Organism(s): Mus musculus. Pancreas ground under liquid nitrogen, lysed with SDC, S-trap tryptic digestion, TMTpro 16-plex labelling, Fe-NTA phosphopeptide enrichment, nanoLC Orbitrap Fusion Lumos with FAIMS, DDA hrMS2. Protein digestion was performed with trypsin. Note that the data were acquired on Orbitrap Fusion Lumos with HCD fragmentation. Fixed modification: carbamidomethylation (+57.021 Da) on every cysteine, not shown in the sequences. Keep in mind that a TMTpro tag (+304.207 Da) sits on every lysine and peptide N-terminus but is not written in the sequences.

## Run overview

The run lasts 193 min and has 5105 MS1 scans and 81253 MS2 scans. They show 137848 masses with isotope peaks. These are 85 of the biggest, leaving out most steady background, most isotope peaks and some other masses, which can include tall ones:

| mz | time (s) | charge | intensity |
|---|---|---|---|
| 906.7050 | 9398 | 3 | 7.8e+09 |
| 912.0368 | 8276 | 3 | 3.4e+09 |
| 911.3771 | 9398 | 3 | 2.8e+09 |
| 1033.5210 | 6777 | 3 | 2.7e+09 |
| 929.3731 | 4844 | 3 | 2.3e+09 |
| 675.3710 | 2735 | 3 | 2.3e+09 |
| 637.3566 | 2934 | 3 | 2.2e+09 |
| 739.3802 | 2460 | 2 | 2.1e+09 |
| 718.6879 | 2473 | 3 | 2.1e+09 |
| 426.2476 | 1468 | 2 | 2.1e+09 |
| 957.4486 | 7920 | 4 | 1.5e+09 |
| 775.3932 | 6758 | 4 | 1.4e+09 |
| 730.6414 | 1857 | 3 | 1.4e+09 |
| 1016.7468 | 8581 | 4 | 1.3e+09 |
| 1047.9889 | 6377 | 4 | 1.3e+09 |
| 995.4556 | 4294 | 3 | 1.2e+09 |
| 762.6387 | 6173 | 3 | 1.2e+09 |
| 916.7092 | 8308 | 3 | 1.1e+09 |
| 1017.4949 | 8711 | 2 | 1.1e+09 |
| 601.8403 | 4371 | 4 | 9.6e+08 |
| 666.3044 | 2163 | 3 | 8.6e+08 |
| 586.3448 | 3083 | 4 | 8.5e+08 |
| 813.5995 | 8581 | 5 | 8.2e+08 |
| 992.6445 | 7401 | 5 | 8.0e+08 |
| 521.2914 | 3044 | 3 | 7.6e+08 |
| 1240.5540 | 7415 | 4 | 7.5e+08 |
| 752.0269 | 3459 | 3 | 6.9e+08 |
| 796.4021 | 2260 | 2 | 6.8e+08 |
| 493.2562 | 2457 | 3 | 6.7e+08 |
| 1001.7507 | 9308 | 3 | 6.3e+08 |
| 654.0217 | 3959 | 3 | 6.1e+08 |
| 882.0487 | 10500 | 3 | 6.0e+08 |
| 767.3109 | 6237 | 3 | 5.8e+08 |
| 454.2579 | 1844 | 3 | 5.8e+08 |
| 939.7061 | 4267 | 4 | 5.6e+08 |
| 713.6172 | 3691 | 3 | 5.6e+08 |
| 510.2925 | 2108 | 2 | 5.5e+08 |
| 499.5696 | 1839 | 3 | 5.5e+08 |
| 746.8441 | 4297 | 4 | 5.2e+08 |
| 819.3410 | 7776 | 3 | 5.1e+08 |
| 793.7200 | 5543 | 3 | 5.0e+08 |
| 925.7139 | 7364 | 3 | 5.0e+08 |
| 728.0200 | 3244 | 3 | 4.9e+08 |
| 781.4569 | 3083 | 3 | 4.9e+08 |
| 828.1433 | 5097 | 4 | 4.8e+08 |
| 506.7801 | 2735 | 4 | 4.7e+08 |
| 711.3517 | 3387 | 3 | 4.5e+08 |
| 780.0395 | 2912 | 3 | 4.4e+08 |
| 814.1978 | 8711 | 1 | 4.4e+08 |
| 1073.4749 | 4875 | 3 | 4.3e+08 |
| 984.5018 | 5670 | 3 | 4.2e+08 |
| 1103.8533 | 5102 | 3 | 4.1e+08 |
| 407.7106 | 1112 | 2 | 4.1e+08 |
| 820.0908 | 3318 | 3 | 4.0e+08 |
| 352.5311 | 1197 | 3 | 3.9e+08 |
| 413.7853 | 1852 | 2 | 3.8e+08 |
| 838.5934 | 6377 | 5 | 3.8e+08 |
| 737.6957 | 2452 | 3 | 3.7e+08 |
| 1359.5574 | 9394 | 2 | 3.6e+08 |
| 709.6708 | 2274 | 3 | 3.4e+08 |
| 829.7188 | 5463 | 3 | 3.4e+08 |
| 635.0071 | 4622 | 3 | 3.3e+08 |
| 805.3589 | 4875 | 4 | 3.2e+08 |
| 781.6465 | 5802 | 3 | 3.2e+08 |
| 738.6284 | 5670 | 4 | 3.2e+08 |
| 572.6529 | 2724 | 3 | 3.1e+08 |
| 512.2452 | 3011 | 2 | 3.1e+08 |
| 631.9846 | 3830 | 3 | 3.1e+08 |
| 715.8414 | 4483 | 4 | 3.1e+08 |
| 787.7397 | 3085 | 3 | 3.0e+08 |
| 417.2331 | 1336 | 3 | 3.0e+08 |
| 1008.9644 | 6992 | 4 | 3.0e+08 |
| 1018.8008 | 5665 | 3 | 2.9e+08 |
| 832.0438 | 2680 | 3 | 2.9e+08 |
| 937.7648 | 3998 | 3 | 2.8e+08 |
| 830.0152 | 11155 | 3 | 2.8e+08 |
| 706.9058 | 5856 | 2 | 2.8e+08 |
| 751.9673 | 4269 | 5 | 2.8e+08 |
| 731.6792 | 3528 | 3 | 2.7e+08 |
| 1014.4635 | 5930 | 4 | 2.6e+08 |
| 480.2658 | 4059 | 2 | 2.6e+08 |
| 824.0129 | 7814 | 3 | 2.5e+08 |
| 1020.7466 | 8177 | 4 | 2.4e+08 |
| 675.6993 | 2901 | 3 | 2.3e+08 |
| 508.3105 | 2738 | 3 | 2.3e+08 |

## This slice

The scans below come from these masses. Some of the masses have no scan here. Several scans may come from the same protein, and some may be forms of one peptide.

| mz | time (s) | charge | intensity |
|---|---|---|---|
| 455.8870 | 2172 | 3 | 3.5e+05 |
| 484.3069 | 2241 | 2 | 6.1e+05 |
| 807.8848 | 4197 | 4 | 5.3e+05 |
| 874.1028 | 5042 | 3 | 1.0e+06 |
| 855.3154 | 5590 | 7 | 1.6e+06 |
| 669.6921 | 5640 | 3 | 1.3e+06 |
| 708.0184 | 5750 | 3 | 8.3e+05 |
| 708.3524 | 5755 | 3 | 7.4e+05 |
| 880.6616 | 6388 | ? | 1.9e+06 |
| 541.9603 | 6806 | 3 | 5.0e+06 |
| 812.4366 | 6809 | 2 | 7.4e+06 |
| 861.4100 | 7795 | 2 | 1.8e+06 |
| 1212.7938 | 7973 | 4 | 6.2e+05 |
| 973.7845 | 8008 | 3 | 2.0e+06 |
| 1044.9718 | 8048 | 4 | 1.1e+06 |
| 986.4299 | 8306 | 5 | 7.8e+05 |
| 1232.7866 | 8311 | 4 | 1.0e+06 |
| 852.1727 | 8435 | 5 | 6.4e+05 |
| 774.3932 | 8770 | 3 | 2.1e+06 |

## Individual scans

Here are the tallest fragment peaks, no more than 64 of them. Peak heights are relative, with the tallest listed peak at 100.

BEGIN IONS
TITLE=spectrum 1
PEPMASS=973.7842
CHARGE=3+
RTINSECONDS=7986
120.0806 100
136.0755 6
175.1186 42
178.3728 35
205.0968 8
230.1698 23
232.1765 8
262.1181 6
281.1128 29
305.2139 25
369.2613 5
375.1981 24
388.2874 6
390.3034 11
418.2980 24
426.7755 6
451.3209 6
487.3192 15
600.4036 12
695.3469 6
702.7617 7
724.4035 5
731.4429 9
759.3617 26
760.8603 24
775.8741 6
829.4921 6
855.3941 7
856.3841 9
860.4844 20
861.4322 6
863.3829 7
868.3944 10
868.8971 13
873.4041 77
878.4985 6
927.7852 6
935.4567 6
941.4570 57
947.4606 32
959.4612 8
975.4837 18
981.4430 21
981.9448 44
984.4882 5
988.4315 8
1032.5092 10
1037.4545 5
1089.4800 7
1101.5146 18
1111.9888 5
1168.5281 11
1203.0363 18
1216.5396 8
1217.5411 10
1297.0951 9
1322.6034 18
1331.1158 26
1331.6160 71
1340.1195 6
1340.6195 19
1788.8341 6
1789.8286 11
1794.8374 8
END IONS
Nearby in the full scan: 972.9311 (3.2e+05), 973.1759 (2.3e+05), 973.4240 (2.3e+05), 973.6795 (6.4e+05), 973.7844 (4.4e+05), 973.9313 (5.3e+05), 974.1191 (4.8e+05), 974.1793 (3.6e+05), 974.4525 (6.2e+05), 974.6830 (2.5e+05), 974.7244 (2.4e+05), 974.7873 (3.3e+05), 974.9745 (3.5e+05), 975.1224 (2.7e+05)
Proposed peptides:
1. LS[Phospho]LMEPESEFRDIDNPSAEAER - 99%
Source protein: Perilipin-1 (Plin1, Q8CGN5)
Fragment matches: 120.08 -> Imm-F | 175.12 -> y1+ | 305.21 -> intact tag | 375.20 -> y3+ | 390.30 -> a1+ | 418.30 -> b1+ | 487.32 -> b2-H3PO4+ | 600.40 -> b3-H3PO4+ | 731.44 -> b4-H3PO4+ | 759.36 -> y7+ | 855.39 -> y8-H2O+ | 856.38 -> y8-NH3+ | 860.48 -> b5-H3PO4+ | 868.39 -> y15++ | 868.90 -> y15++ M+1 | 873.40 -> y8+ | 981.44 -> y17++ | 981.94 -> y17++ M+1 | 988.43 -> y9+ | 1037.45 -> y18-NH3++ | 1101.51 -> y10+ | 1216.54 -> y11+ | 1217.54 -> y11+ M+1

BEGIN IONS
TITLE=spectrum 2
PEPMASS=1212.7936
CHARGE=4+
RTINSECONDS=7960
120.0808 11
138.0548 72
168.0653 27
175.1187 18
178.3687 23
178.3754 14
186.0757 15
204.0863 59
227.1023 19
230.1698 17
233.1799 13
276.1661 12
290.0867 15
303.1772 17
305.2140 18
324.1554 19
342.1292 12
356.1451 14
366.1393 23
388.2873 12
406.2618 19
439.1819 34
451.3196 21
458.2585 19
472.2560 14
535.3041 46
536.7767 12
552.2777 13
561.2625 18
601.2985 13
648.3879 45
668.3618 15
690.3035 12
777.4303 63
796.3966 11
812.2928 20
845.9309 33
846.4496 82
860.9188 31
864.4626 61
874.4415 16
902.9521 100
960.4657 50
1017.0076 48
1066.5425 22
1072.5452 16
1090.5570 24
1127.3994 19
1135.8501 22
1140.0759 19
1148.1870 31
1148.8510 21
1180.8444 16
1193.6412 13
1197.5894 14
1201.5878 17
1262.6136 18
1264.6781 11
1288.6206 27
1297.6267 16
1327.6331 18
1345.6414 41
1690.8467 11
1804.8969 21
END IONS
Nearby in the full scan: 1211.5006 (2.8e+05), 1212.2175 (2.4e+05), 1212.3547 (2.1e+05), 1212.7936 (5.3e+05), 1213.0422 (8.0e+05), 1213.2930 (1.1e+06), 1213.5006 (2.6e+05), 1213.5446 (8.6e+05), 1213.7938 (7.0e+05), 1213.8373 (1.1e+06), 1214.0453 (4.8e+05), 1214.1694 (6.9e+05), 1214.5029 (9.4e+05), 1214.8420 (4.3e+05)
Proposed peptides:
1. TELES[Phospho]PEESGPPEDEEDAEDFVIDGGPEEAAAKEEEQR - 90%
2. TELESPEES[Phospho]GPPEDEEDAEDFVIDGGPEEAAAKEEEQR - 5%
Source protein: Protein tyrosine phosphatase receptor type C-associated protein (Ptprcap, Q64697)
Fragment matches, taking the likeliest candidate: 120.08 -> Imm-F | 175.12 -> y1+ | 227.10 -> internal PE | 303.18 -> y2+ | 305.21 -> intact tag | 324.16 -> internal PPE | 342.13 -> internal PED | 356.15 -> internal PEE | 406.26 -> b1+ | 439.18 -> internal PPED | 535.30 -> b2+ | 561.26 -> y4+ | 648.39 -> b3+ | 668.36 -> y9++ | 690.30 -> y5+ | 777.43 -> b4+ | 845.93 -> y12++ | 846.45 -> b5-H3PO4+ | 874.44 -> y13++ | 902.95 -> y14++ | 960.47 -> y15++ | 1017.01 -> y16++ | 1066.54 -> y17++ | 1072.55 -> b7-H3PO4+ | 1135.85 -> y28+++ | 1140.08 -> y18++ | 1193.64 -> y7+ | 1197.59 -> y19++ | 1201.59 -> b8-H3PO4+ | 1264.68 -> y8+ | 1288.62 -> b9-H3PO4+ | 1297.63 -> y21++ | 1345.64 -> b10-H3PO4+ | 1690.85 -> y12+ | 1804.90 -> y14+

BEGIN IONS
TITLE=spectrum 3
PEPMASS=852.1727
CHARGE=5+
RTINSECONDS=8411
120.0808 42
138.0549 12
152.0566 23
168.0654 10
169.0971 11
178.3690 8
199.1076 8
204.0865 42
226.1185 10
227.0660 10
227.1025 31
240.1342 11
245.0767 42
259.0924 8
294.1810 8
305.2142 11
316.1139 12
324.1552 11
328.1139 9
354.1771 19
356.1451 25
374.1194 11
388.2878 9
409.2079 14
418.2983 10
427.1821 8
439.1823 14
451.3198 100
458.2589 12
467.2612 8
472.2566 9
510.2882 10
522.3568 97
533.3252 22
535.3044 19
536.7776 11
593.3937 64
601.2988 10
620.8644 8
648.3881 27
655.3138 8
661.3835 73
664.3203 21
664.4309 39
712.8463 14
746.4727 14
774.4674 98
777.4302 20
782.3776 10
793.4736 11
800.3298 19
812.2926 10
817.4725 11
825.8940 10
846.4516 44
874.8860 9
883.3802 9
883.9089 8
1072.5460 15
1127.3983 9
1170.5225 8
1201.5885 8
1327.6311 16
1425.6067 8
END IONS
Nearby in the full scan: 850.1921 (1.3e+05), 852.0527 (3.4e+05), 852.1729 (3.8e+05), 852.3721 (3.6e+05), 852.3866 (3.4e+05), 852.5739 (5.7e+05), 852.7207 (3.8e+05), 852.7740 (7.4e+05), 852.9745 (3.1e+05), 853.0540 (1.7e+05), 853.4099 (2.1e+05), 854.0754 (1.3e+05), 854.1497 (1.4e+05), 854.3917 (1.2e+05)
Relative to scan 2, the neutral mass is about 591.32 Da lighter. Shared peaks include that scan's b2+, b3+ and b4+.
Proposed peptides:
1. TELES[Phospho]PEES[Phospho]GPPEDEEDAEDFVIDGGPEEAAAK - 90%
Source protein: Protein tyrosine phosphatase receptor type C-associated protein (Ptprcap, Q64697)
Fragment matches: 120.08 -> Imm-F | 305.21 -> intact tag | 316.11 -> internal EDA | 324.16 -> internal PPE | 356.15 -> internal PEE | 374.12 -> internal EDE | 427.18 -> internal PEEA | 439.18 -> internal PPED | 451.32 -> y1+ | 510.29 -> y7++ | 522.36 -> y2+ | 535.30 -> b2+ | 593.39 -> y3+ | 648.39 -> b3+ | 664.43 -> y4+ | 777.43 -> b4+ | 793.47 -> y5+ | 846.45 -> b5-H3PO4+ | 1072.55 -> b7-H3PO4+ | 1170.52 -> b7+ | 1201.59 -> b8-H3PO4+ | 1425.61 -> b10-H3PO4+

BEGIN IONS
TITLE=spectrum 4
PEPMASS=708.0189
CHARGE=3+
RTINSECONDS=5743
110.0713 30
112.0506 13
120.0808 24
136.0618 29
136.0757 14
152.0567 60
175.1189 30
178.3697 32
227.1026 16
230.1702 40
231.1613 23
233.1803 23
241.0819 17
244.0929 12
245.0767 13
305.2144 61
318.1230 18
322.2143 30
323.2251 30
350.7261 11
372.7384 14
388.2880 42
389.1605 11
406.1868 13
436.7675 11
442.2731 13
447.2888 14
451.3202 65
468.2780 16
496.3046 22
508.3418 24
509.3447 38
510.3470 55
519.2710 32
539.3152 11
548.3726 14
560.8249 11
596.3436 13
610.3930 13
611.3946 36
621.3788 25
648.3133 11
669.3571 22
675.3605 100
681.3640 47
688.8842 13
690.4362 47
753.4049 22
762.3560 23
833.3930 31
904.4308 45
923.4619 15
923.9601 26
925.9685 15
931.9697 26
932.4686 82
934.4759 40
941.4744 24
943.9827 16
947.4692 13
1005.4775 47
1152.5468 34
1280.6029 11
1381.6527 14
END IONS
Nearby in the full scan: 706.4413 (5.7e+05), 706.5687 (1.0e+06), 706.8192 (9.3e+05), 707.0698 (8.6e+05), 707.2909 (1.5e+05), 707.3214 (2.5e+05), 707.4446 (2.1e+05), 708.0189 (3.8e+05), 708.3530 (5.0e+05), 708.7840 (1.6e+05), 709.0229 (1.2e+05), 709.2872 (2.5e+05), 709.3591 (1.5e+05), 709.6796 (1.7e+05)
Proposed peptides:
1. RLS[Phospho]TQFTAANELACR - 95%
Source protein: Perilipin-1 (Plin1, Q8CGN5)
Fragment matches: 120.08 -> Imm-F | 175.12 -> y1+ | 231.16 -> b1++ | 305.21 -> intact tag | 318.12 -> y2-NH3+ | 322.21 -> b3-H3PO4++ | 372.74 -> b4-H3PO4++ | 389.16 -> y3-NH3+ | 406.19 -> y3+ | 436.77 -> b5-H3PO4++ | 519.27 -> y4+ | 560.82 -> b7-H3PO4++ | 596.34 -> b8-H3PO4++ | 648.31 -> y5+ | 675.36 -> precursor-H3PO4+++ | 688.88 -> b10-H3PO4++ | 753.40 -> b11-H3PO4++ | 762.36 -> y6+ | 833.39 -> y7+ | 904.43 -> y8+ | 1005.48 -> y9+ | 1152.55 -> y10+ | 1280.60 -> y11+ | 1381.65 -> y12+

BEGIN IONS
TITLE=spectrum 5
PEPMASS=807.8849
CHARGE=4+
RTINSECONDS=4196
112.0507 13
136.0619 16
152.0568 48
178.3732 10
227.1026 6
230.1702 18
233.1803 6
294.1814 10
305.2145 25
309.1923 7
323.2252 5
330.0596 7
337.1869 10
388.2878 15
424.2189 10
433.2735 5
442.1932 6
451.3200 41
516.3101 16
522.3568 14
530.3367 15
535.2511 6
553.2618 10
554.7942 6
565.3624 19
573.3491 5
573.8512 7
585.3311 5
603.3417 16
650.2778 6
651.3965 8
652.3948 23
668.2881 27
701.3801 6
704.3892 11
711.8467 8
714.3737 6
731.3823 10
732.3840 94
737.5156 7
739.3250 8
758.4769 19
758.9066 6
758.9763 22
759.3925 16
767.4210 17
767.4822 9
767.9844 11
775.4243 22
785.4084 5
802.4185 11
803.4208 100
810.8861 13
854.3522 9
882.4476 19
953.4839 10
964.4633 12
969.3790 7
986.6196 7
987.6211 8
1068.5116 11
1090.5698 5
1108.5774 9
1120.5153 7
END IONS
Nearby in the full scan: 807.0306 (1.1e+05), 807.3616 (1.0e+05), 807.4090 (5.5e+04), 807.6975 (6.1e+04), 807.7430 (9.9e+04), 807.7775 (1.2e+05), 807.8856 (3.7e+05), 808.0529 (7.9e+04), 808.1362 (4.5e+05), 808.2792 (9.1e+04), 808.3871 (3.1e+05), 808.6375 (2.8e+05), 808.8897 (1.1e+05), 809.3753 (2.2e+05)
Proposed peptides:
1. QENSSNSS[Phospho]PAPETNPPVPSDGTEAK - 60%
2. QENSSNS[Phospho]SPAPETNPPVPSDGTEAK - 20%
Source protein: B-cell CLL/lymphoma 7 protein family member A (Bcl7a, Q9CXE2)
Fragment matches, taking the likeliest candidate: 305.21 -> intact tag | 433.27 -> b1+ | 451.32 -> y1+ | 522.36 -> y2+ | 554.79 -> y8++ | 651.40 -> y3+ | 701.38 -> y11++ | 964.46 -> b6+ | 1090.57 -> y8-H2O+ | 1108.58 -> y8+ | 1120.52 -> b8-H3PO4+

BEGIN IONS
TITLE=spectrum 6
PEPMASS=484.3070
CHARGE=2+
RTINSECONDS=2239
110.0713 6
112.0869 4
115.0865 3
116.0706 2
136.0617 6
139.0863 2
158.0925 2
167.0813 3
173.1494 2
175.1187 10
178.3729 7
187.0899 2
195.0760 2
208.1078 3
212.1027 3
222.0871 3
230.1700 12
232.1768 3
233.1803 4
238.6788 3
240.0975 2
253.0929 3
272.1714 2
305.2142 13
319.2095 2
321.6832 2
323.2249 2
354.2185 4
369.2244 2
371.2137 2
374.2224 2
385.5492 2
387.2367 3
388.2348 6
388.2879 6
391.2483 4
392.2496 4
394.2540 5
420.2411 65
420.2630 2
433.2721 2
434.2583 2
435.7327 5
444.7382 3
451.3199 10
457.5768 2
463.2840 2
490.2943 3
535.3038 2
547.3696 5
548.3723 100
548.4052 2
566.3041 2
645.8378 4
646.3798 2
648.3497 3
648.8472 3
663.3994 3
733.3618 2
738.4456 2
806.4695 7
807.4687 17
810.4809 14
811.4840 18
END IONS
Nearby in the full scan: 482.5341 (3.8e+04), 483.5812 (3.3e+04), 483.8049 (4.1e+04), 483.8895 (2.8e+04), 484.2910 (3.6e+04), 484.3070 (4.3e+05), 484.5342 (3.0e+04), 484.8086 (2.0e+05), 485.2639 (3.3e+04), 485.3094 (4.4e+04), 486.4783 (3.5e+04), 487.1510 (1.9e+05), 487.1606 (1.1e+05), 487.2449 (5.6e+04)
Proposed peptides: unknown

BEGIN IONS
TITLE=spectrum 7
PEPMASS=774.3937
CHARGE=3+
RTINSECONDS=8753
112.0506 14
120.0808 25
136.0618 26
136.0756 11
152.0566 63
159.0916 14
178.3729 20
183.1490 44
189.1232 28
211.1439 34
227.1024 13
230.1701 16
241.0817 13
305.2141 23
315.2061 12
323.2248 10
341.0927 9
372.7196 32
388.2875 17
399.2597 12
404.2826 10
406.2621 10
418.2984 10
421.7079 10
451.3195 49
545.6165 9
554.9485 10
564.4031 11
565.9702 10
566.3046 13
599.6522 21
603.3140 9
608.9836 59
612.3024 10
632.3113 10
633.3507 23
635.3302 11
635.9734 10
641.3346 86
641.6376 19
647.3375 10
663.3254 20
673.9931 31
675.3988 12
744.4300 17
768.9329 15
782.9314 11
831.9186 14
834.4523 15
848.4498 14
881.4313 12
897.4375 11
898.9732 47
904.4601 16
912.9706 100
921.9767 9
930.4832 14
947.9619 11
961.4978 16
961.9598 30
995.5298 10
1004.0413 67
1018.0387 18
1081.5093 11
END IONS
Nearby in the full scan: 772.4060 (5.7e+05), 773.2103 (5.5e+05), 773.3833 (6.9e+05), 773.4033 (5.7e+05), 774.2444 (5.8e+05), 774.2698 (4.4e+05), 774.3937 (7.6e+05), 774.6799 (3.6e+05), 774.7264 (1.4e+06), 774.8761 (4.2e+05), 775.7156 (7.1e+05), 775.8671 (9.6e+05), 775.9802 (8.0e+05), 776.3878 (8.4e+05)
Proposed peptides:
1. RVS[Phospho]DSFFRPSVMEPILG - 99%
Source protein: Perilipin-1 (Plin1, Q8CGN5)
Fragment matches: 120.08 -> Imm-F | 189.12 -> y2+ | 305.21 -> intact tag | 315.21 -> b3-H3PO4++ | 372.72 -> b4-H3PO4++ | 399.26 -> y4+ | 421.71 -> b4++ | 641.33 -> y6-H2O+ | 744.43 -> b4-H3PO4+ | 782.93 -> b11-H3PO4++ | 831.92 -> b11++ | 848.45 -> b12-H3PO4++ | 897.44 -> b12++ | 912.97 -> b13-H3PO4++ | 961.50 -> b14-H3PO4++ | 961.96 -> b13++ | 1018.04 -> b15-H3PO4++

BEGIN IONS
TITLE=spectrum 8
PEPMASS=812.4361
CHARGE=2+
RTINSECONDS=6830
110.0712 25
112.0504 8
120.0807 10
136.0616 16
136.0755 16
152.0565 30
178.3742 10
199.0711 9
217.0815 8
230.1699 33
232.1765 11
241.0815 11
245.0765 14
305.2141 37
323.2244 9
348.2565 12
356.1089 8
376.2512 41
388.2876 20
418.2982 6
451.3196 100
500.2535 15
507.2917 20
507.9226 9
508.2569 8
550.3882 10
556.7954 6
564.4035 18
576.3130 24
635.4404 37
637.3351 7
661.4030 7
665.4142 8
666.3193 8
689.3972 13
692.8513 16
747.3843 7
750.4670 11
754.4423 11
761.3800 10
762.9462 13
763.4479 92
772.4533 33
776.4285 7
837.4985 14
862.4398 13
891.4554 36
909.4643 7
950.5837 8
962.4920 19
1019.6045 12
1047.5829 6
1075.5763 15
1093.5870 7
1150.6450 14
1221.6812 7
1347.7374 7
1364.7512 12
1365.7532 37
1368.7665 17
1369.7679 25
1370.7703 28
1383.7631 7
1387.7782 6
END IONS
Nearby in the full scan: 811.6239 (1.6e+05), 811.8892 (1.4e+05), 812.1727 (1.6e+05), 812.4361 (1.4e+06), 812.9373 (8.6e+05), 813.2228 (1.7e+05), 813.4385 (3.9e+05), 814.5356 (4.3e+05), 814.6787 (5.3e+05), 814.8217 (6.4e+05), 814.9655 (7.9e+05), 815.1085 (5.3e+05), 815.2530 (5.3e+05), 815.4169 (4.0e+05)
Proposed peptides:
1. AMS[Phospho]LSDALK - 99%
Source protein: Perilipin-1 (Plin1, Q8CGN5)
Fragment matches: 305.21 -> intact tag | 348.26 -> a1+ | 376.25 -> b1+ | 451.32 -> y1+ | 507.29 -> b2+ | 564.40 -> y2+ | 576.31 -> b3-H3PO4+ | 635.44 -> y3+ | 689.40 -> b4-H3PO4+ | 750.47 -> y4+ | 763.45 -> precursor-H3PO4++ | 776.43 -> b5-H3PO4+ | 837.50 -> y5+ | 891.46 -> b6-H3PO4+ | 950.58 -> y6+ | 962.49 -> b7-H3PO4+ | 1019.60 -> y7-H3PO4+ | 1075.58 -> b8-H3PO4+ | 1150.65 -> y8-H3PO4+

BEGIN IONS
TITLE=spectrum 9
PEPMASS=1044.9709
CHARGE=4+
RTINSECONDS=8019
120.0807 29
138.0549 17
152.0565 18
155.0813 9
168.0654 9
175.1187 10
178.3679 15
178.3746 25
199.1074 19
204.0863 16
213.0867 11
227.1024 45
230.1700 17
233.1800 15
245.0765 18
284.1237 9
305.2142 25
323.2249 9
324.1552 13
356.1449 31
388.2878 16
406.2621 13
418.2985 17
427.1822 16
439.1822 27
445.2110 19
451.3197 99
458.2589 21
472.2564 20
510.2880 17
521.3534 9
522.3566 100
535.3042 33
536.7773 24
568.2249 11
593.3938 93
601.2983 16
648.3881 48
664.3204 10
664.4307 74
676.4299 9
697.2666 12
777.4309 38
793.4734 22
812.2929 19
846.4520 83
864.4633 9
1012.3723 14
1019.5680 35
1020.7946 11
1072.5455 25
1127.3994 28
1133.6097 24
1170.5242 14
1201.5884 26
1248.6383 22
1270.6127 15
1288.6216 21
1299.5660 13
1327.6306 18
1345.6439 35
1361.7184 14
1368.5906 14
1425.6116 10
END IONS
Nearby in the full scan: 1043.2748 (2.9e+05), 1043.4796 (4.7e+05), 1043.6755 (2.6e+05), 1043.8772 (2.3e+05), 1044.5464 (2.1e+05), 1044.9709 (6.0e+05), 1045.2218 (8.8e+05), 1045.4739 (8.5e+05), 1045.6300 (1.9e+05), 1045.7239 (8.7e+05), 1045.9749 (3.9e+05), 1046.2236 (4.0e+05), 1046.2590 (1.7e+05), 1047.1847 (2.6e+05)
Against scan 3, this peptide measures about 79.97 Da lighter. Shared peaks include scan 3's b4+, b7+, y1+, y2+, y3+, y4+, y5+ and y7++.
Proposed peptides:
1. TELES[Phospho]PEESGPPEDEEDAEDFVIDGGPEEAAAK - 99%
Source protein: Protein tyrosine phosphatase receptor type C-associated protein (Ptprcap, Q64697)
Fragment matches: 120.08 -> Imm-F | 155.08 -> internal GP | 199.11 -> internal PE-CO | 227.10 -> internal PE | 245.08 -> internal ED | 284.12 -> internal GPE | 305.21 -> intact tag | 324.16 -> internal PPE | 356.14 -> internal PEE | 406.26 -> b1+ | 427.18 -> internal PEEA | 439.18 -> internal PPED | 451.32 -> y1+ | 510.29 -> y7++ | 522.36 -> y2+ | 535.30 -> b2+ | 568.22 -> internal PPEDE | 593.39 -> y3+ | 648.39 -> b3+ | 664.43 -> y4+ | 697.27 -> internal PPEDEE | 777.43 -> b4+ | 793.47 -> y5+ | 846.45 -> b5-H3PO4+ | 1019.57 -> y7+ | 1072.55 -> b7-H3PO4+ | 1133.61 -> y9+ | 1170.52 -> b7+ | 1201.59 -> b8-H3PO4+ | 1248.64 -> y10+ | 1288.62 -> b9-H3PO4+ | 1299.57 -> b8+ | 1345.64 -> b10-H3PO4+ | 1361.72 -> y11+ | 1368.59 -> b9-H2O+ | 1425.61 -> b10-H2O+

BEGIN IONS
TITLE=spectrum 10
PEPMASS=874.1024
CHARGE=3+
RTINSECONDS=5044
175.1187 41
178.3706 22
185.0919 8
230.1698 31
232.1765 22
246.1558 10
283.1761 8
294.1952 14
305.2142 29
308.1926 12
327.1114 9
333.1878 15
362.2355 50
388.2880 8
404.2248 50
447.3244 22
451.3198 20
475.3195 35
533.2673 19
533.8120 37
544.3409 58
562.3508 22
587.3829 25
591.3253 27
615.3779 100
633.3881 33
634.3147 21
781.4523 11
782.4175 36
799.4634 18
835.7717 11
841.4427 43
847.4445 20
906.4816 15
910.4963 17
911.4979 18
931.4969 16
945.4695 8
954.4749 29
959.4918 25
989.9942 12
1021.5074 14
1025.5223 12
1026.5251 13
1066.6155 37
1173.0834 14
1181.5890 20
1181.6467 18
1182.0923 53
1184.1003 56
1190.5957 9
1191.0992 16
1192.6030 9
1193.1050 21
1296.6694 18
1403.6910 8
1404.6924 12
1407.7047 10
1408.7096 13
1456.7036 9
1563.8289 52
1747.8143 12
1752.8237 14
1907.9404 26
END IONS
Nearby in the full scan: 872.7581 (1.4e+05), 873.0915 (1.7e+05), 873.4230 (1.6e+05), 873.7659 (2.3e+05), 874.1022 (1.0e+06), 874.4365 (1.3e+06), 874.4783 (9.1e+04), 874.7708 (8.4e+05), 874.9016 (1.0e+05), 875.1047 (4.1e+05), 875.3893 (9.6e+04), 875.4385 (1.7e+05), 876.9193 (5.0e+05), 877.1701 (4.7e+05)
Proposed peptides:
1. GLSAPS[Phospho]CPGLDDKTEASAR - 70%
2. GLS[Phospho]APSCPGLDDKTEASAR - 30%
Source protein: Perilipin-1 (Plin1, Q8CGN5)
Fragment matches, taking the likeliest candidate: 175.12 -> y1+ | 246.16 -> y2+ | 305.21 -> intact tag | 333.19 -> y3+ | 362.24 -> b1+ | 404.22 -> y4+ | 447.32 -> a2+ | 475.32 -> b2+ | 533.27 -> y5+ | 533.81 -> y7++ | 544.34 -> b3-H2O+ | 562.35 -> b3+ | 591.33 -> y8++ | 615.38 -> b4-H2O+ | 633.39 -> b4+ | 634.31 -> y6+ | 782.42 -> y12++ | 799.46 -> b6-H3PO4+ | 841.44 -> precursor-H3PO4+++ | 945.47 -> y15-H3PO4++ | 959.49 -> b7-H3PO4+ | 1066.62 -> y7+ | 1181.65 -> y8+ | 1296.67 -> y9+ | 1456.70 -> b12-H3PO4+ | 1563.83 -> y12+

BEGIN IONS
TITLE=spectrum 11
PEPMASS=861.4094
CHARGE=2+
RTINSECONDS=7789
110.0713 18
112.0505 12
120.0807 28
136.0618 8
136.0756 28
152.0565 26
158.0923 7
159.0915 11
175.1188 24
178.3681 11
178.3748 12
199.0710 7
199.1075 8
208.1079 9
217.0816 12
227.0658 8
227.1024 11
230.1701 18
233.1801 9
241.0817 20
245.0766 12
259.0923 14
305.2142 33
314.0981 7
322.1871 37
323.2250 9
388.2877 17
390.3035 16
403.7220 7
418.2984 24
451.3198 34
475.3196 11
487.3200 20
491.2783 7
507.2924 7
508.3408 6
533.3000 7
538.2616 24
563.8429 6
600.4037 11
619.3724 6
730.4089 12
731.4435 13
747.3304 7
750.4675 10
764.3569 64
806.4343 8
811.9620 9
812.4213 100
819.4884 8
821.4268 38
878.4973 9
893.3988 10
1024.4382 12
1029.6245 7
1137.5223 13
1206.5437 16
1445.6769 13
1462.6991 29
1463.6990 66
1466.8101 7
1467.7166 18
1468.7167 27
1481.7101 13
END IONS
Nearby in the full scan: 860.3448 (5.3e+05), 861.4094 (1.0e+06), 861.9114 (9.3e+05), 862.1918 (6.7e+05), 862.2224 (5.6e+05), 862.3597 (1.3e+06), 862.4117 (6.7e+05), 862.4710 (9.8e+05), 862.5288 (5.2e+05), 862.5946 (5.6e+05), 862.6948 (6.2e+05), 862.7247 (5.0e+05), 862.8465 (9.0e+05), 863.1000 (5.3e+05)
Proposed peptides:
1. LS[Phospho]LMEPESEFR - 99%
Source protein: Perilipin-1 (Plin1, Q8CGN5)
Fragment matches: 120.08 -> Imm-F | 158.09 -> y1-NH3+ | 175.12 -> y1+ | 305.21 -> intact tag | 322.19 -> y2+ | 390.30 -> a1+ | 418.30 -> b1+ | 487.32 -> b2-H3PO4+ | 538.26 -> y4+ | 600.40 -> b3-H3PO4+ | 731.44 -> b4-H3PO4+ | 747.33 -> y6-NH3+ | 764.36 -> y6+ | 812.42 -> precursor-H3PO4++ | 893.40 -> y7+ | 1024.44 -> y8+ | 1137.52 -> y9+ | 1206.54 -> y10-H3PO4+

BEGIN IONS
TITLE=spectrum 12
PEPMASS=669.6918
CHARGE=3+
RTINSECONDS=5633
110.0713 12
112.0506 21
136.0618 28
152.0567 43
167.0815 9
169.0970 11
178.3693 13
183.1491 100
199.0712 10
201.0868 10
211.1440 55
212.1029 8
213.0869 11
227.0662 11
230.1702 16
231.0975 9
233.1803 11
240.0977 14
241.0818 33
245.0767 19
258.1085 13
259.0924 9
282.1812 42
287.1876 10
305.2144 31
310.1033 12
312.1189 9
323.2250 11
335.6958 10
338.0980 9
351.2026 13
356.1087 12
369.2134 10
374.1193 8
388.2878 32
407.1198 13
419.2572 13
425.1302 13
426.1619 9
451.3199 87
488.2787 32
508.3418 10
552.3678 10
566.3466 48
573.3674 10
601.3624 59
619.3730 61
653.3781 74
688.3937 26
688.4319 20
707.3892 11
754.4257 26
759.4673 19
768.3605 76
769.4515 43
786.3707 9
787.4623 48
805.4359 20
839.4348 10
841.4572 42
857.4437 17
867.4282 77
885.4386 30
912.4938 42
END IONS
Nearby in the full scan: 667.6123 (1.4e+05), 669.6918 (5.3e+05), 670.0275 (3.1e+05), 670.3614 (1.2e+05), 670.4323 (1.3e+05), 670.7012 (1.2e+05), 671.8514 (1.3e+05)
Proposed peptides:
1. NS[Phospho]ISVPIASTSDK - 90%
2. NSIS[Phospho]VPIASTSDK - 5%
Source protein: Perilipin-1 (Plin1, Q8CGN5)
Fragment matches, taking the likeliest candidate: 183.15 -> internal PI-CO | 211.14 -> internal PI | 282.18 -> internal PIA | 305.21 -> intact tag | 369.21 -> internal PIAS | 419.26 -> b1+ | 451.32 -> y1+ | 488.28 -> b2-H3PO4+ | 566.35 -> y2+ | 601.36 -> b3-H3PO4+ | 653.38 -> y3+ | 688.39 -> b4-H3PO4+ | 754.43 -> y4+ | 768.36 -> b4-H2O+ | 786.37 -> b4+ | 787.46 -> b5-H3PO4+ | 841.46 -> y5+ | 857.44 -> a5+ | 867.43 -> b5-H2O+ | 885.44 -> b5+ | 912.49 -> y6+

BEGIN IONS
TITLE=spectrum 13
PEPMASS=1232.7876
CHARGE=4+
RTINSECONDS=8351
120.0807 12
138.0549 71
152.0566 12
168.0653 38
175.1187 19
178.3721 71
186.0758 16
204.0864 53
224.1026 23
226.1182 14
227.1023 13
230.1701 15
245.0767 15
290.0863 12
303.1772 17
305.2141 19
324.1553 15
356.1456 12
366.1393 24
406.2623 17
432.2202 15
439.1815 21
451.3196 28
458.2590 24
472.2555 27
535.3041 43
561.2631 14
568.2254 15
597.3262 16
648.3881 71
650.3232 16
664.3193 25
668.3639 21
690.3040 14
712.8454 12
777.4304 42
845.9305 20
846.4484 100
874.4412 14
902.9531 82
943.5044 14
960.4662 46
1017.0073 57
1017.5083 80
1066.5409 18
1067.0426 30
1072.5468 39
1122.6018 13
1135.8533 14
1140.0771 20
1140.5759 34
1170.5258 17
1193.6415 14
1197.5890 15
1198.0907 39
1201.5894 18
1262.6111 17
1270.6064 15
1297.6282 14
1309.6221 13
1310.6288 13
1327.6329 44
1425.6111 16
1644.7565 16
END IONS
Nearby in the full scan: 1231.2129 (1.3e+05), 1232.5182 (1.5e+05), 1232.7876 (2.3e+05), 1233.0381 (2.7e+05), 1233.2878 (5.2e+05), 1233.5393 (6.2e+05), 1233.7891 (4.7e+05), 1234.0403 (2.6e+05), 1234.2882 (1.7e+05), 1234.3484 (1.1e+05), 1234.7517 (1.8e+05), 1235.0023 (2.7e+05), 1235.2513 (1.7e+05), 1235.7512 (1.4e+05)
Compared with scan 2, the neutral mass is about 79.98 Da heavier. Shared peaks include that scan's y14++, y15++, y16++, y17++, y18++, y19++, y21++ and y28+++.
Proposed peptides:
1. TELES[Phospho]PEES[Phospho]GPPEDEEDAEDFVIDGGPEEAAAKEEEQR - 99%
Source protein: Protein tyrosine phosphatase receptor type C-associated protein (Ptprcap, Q64697)
Fragment matches: 120.08 -> Imm-F | 175.12 -> y1+ | 227.10 -> internal PE | 245.08 -> internal ED | 303.18 -> y2+ | 305.21 -> intact tag | 324.16 -> internal PPE | 356.15 -> internal PEE | 406.26 -> b1+ | 432.22 -> y3+ | 439.18 -> internal PPED | 535.30 -> b2+ | 561.26 -> y4+ | 568.23 -> internal PPEDE | 597.33 -> y7++ | 648.39 -> b3+ | 668.36 -> y9++ | 690.30 -> y5+ | 777.43 -> b4+ | 845.93 -> y12++ | 846.45 -> b5-H3PO4+ | 874.44 -> y13++ | 902.95 -> y14++ | 943.50 -> b6-H3PO4+ | 960.47 -> y15++ | 1017.01 -> y16++ | 1017.51 -> y16++ M+1 | 1066.54 -> y17++ | 1067.04 -> y17++ M+1 | 1072.55 -> b7-H3PO4+ | 1122.60 -> y6+ | 1135.85 -> y28+++ | 1140.08 -> y18++ | 1140.58 -> y18++ M+1 | 1170.53 -> b7+ | 1193.64 -> y7+ | 1197.59 -> y19++ | 1198.09 -> y19++ M+1 | 1201.59 -> b8-H3PO4+ | 1297.63 -> y21++ | 1425.61 -> b10-H3PO4+

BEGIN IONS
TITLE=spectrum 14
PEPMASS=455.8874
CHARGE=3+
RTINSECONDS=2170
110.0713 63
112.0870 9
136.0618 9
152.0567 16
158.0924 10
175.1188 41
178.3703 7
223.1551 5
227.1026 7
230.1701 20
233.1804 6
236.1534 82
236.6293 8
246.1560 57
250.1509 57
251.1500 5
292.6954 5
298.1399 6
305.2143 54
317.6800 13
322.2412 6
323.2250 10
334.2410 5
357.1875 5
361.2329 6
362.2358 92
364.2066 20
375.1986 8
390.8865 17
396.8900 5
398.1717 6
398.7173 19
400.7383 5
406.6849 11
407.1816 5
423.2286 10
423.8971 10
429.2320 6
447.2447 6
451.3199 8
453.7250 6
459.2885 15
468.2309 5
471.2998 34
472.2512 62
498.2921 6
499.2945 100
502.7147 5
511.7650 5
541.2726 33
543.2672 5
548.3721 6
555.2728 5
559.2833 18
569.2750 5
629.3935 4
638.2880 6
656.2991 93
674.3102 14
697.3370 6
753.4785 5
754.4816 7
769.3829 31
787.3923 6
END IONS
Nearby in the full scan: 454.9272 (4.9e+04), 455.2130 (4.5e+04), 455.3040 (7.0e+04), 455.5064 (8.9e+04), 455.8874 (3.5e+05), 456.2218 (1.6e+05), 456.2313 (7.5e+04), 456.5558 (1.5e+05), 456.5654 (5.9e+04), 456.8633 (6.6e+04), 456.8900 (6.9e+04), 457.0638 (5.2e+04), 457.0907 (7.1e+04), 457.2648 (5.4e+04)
Proposed peptides:
1. GHLDS[Phospho]PEAR - 99%
Source protein: RNA-binding protein 42 (Rbm42, Q91V81)
Fragment matches: 110.07 -> Imm-H | 112.09 -> Imm-R-NH3 | 158.09 -> y1-NH3+ | 175.12 -> y1+ | 223.16 -> internal HL-CO | 227.10 -> internal PE | 236.63 -> y4++ | 246.16 -> y2+ | 250.15 -> b2++ | 251.15 -> internal HL | 298.14 -> internal PEA | 305.21 -> intact tag | 334.24 -> a1+ | 357.19 -> y3-H2O+ | 362.24 -> b1+ | 364.21 -> b4++ | 375.20 -> y3+ | 398.72 -> b5-H3PO4++ | 423.23 -> precursor-H3PO4+++ | 447.24 -> b6-H3PO4++ | 453.73 -> y8-H3PO4++ | 471.30 -> a2+ | 472.25 -> y4+ | 499.29 -> b2+ | 502.71 -> y8++ | 511.77 -> b7-H3PO4++ | 541.27 -> y5-H3PO4+ | 656.30 -> y6-H3PO4+ | 769.38 -> y7-H3PO4+

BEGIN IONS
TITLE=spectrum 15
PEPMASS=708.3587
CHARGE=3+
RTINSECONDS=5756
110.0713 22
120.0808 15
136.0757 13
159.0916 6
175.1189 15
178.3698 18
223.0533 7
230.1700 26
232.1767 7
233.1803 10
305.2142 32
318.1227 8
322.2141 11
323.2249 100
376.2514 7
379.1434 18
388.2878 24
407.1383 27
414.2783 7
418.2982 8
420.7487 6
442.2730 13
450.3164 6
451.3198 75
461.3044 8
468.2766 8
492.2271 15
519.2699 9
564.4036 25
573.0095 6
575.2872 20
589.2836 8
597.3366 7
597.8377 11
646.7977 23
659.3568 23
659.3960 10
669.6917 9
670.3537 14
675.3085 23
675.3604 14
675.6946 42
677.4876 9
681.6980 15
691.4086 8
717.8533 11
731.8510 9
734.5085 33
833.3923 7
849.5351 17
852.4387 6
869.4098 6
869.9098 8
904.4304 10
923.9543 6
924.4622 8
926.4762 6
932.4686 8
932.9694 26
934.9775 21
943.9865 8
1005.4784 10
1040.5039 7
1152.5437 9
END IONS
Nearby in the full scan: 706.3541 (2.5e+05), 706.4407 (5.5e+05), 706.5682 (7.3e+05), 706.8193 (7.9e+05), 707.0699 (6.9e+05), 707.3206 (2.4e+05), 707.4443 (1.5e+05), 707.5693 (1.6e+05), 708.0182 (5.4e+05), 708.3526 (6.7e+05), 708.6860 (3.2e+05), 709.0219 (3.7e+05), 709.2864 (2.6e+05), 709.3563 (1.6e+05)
Proposed peptides:
1. RLS[Phospho]TQFTAANELACR at M+1 - 65%
Source protein: Perilipin-1 (Plin1, Q8CGN5), if the peptide is right
Fragment matches: 120.08 -> Imm-F | 175.12 -> y1+ | 305.21 -> intact tag | 318.12 -> y2-NH3+ | 322.21 -> b3-H3PO4++ | 519.27 -> y4+ | 675.36 -> precursor-H3PO4+++ | 675.69 -> precursor-H3PO4+++ M+1 | 833.39 -> y7+ | 904.43 -> y8+ | 1005.48 -> y9+ | 1152.54 -> y10+

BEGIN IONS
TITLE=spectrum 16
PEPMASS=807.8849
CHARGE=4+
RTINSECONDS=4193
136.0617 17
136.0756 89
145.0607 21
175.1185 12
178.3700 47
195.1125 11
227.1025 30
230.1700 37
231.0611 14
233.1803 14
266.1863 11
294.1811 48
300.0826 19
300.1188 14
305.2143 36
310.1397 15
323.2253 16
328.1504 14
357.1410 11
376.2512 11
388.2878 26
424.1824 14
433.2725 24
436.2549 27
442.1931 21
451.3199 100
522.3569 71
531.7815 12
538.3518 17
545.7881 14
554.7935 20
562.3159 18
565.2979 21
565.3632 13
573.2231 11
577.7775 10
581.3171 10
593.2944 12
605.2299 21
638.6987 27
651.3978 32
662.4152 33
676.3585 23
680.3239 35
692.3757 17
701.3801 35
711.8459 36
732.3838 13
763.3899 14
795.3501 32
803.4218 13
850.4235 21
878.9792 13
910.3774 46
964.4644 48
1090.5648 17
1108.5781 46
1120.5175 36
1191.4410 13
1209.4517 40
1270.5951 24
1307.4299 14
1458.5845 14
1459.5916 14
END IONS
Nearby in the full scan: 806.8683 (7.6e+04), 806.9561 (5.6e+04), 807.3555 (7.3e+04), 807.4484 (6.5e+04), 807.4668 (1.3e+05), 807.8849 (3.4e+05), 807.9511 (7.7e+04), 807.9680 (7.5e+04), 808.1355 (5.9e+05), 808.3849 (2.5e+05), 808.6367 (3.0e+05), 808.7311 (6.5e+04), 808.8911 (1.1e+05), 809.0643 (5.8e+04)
Proposed peptides:
1. QENSSNSS[Phospho]PAPETNPPVPSDGTEAK - 70%
2. QENSSNS[Phospho]SPAPETNPPVPSDGTEAK - 25%
Source protein: B-cell CLL/lymphoma 7 protein family member A (Bcl7a, Q9CXE2)
Fragment matches, taking the likeliest candidate: 294.18 -> internal PPV | 300.12 -> internal PSD | 305.21 -> intact tag | 310.14 -> internal PET-H2O | 328.15 -> internal PET | 357.14 -> internal PSDG | 433.27 -> b1+ | 442.19 -> internal PETN | 451.32 -> y1+ | 522.36 -> y2+ | 545.79 -> y8-H2O++ | 554.79 -> y8++ | 562.32 -> b2+ | 593.29 -> internal PPVPSD | 651.40 -> y3+ | 676.36 -> b3+ | 692.38 -> y11-H2O++ | 701.38 -> y11++ | 763.39 -> b4+ | 850.42 -> b5+ | 964.46 -> b6+ | 1090.56 -> y8-H2O+ | 1108.58 -> y8+ | 1120.52 -> b8-H3PO4+

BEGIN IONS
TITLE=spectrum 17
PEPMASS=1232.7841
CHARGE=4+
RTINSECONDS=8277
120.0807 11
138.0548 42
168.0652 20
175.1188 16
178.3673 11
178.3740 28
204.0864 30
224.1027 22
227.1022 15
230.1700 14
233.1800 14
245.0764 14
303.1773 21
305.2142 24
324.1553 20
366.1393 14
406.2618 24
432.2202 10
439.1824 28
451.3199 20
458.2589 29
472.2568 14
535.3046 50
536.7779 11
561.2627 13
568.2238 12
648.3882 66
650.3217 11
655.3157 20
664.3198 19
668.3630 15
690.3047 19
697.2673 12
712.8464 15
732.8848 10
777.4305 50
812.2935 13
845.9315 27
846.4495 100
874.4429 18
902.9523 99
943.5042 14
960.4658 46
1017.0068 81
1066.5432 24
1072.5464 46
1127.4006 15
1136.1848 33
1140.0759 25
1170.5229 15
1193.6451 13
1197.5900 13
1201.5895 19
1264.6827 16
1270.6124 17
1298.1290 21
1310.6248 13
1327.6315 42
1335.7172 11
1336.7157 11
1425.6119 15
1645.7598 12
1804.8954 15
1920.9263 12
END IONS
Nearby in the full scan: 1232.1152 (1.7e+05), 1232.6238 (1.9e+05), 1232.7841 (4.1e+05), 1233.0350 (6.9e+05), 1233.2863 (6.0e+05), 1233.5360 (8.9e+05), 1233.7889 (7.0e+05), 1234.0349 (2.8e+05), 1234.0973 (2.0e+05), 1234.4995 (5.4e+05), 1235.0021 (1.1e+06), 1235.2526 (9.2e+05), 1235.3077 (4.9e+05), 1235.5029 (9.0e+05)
Same precursor as scan 13. Recurring here: that scan's y12++, y13++, y14++, y15++, y16++, y17++, y18++ and y19++.
Proposed peptides:
1. TELES[Phospho]PEES[Phospho]GPPEDEEDAEDFVIDGGPEEAAAKEEEQR - 99%
Source protein: Protein tyrosine phosphatase receptor type C-associated protein (Ptprcap, Q64697)
Fragment matches: 120.08 -> Imm-F | 175.12 -> y1+ | 227.10 -> internal PE | 245.08 -> internal ED | 303.18 -> y2+ | 305.21 -> intact tag | 324.16 -> internal PPE | 406.26 -> b1+ | 432.22 -> y3+ | 439.18 -> internal PPED | 535.30 -> b2+ | 561.26 -> y4+ | 568.22 -> internal PPEDE | 648.39 -> b3+ | 668.36 -> y9++ | 690.30 -> y5+ | 697.27 -> internal PPEDEE | 732.88 -> y10++ | 777.43 -> b4+ | 845.93 -> y12++ | 846.45 -> b5-H3PO4+ | 874.44 -> y13++ | 902.95 -> y14++ | 943.50 -> b6-H3PO4+ | 960.47 -> y15++ | 1017.01 -> y16++ | 1066.54 -> y17++ | 1072.55 -> b7-H3PO4+ | 1140.08 -> y18++ | 1170.52 -> b7+ | 1193.65 -> y7+ | 1197.59 -> y19++ | 1201.59 -> b8-H3PO4+ | 1264.68 -> y8+ | 1335.72 -> y9+ | 1336.72 -> y9+ M+1 | 1425.61 -> b10-H3PO4+ | 1804.90 -> y14+

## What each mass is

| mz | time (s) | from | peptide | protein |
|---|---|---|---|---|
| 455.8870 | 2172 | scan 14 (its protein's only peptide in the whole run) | GHLDS[Phospho]PEAR | Rbm42 (rests on one peptide) |
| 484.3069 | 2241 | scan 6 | unknown | - |
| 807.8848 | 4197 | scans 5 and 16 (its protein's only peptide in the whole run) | QENSSNSS[Phospho]PAPETNPPVPSDGTEAK (site uncertain) | Bcl7a (rests on one peptide) |
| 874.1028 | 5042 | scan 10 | GLSAPS[Phospho]CPGLDDKTEASAR (site uncertain) | Plin1 |
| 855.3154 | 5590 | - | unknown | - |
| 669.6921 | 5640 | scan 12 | NS[Phospho]ISVPIASTSDK (site uncertain) | Plin1 |
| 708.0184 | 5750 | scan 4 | RLS[Phospho]TQFTAANELACR | Plin1 |
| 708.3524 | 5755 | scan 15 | RLS[Phospho]TQFTAANELACR at M+1 (uncertain) | Plin1, if the peptide is right |
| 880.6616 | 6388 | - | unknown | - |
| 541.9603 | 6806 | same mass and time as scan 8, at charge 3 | AMS[Phospho]LSDALK | Plin1 |
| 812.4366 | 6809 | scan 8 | AMS[Phospho]LSDALK | Plin1 |
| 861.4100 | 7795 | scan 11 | LS[Phospho]LMEPESEFR | Plin1 |
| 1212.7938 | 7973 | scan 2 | TELES[Phospho]PEESGPPEDEEDAEDFVIDGGPEEAAAKEEEQR (site uncertain) | Ptprcap |
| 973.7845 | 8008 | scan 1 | LS[Phospho]LMEPESEFRDIDNPSAEAER | Plin1 |
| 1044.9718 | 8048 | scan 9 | TELES[Phospho]PEESGPPEDEEDAEDFVIDGGPEEAAAK | Ptprcap |
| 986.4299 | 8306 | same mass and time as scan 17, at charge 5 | TELES[Phospho]PEES[Phospho]GPPEDEEDAEDFVIDGGPEEAAAKEEEQR | Ptprcap |
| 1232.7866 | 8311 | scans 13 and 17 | TELES[Phospho]PEES[Phospho]GPPEDEEDAEDFVIDGGPEEAAAKEEEQR | Ptprcap |
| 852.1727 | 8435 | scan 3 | TELES[Phospho]PEES[Phospho]GPPEDEEDAEDFVIDGGPEEAAAK | Ptprcap |
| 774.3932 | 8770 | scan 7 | RVS[Phospho]DSFFRPSVMEPILG | Plin1 |

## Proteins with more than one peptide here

- Scans 1, 4, 7, 8, 10, 11 and 12: 7 peptides of Perilipin-1 (Plin1, Q8CGN5). These scans cover residues 79-93, 129-141, 382-390, 409-430, 458-476 and 490-506 of its 517 residues. Scan 15 may belong here too.
- Scans 2, 3, 9, 13 and 17: 2 peptides of Protein tyrosine phosphatase receptor type C-associated protein (Ptprcap, Q64697). These scans cover residues 95-132 of its 197 residues.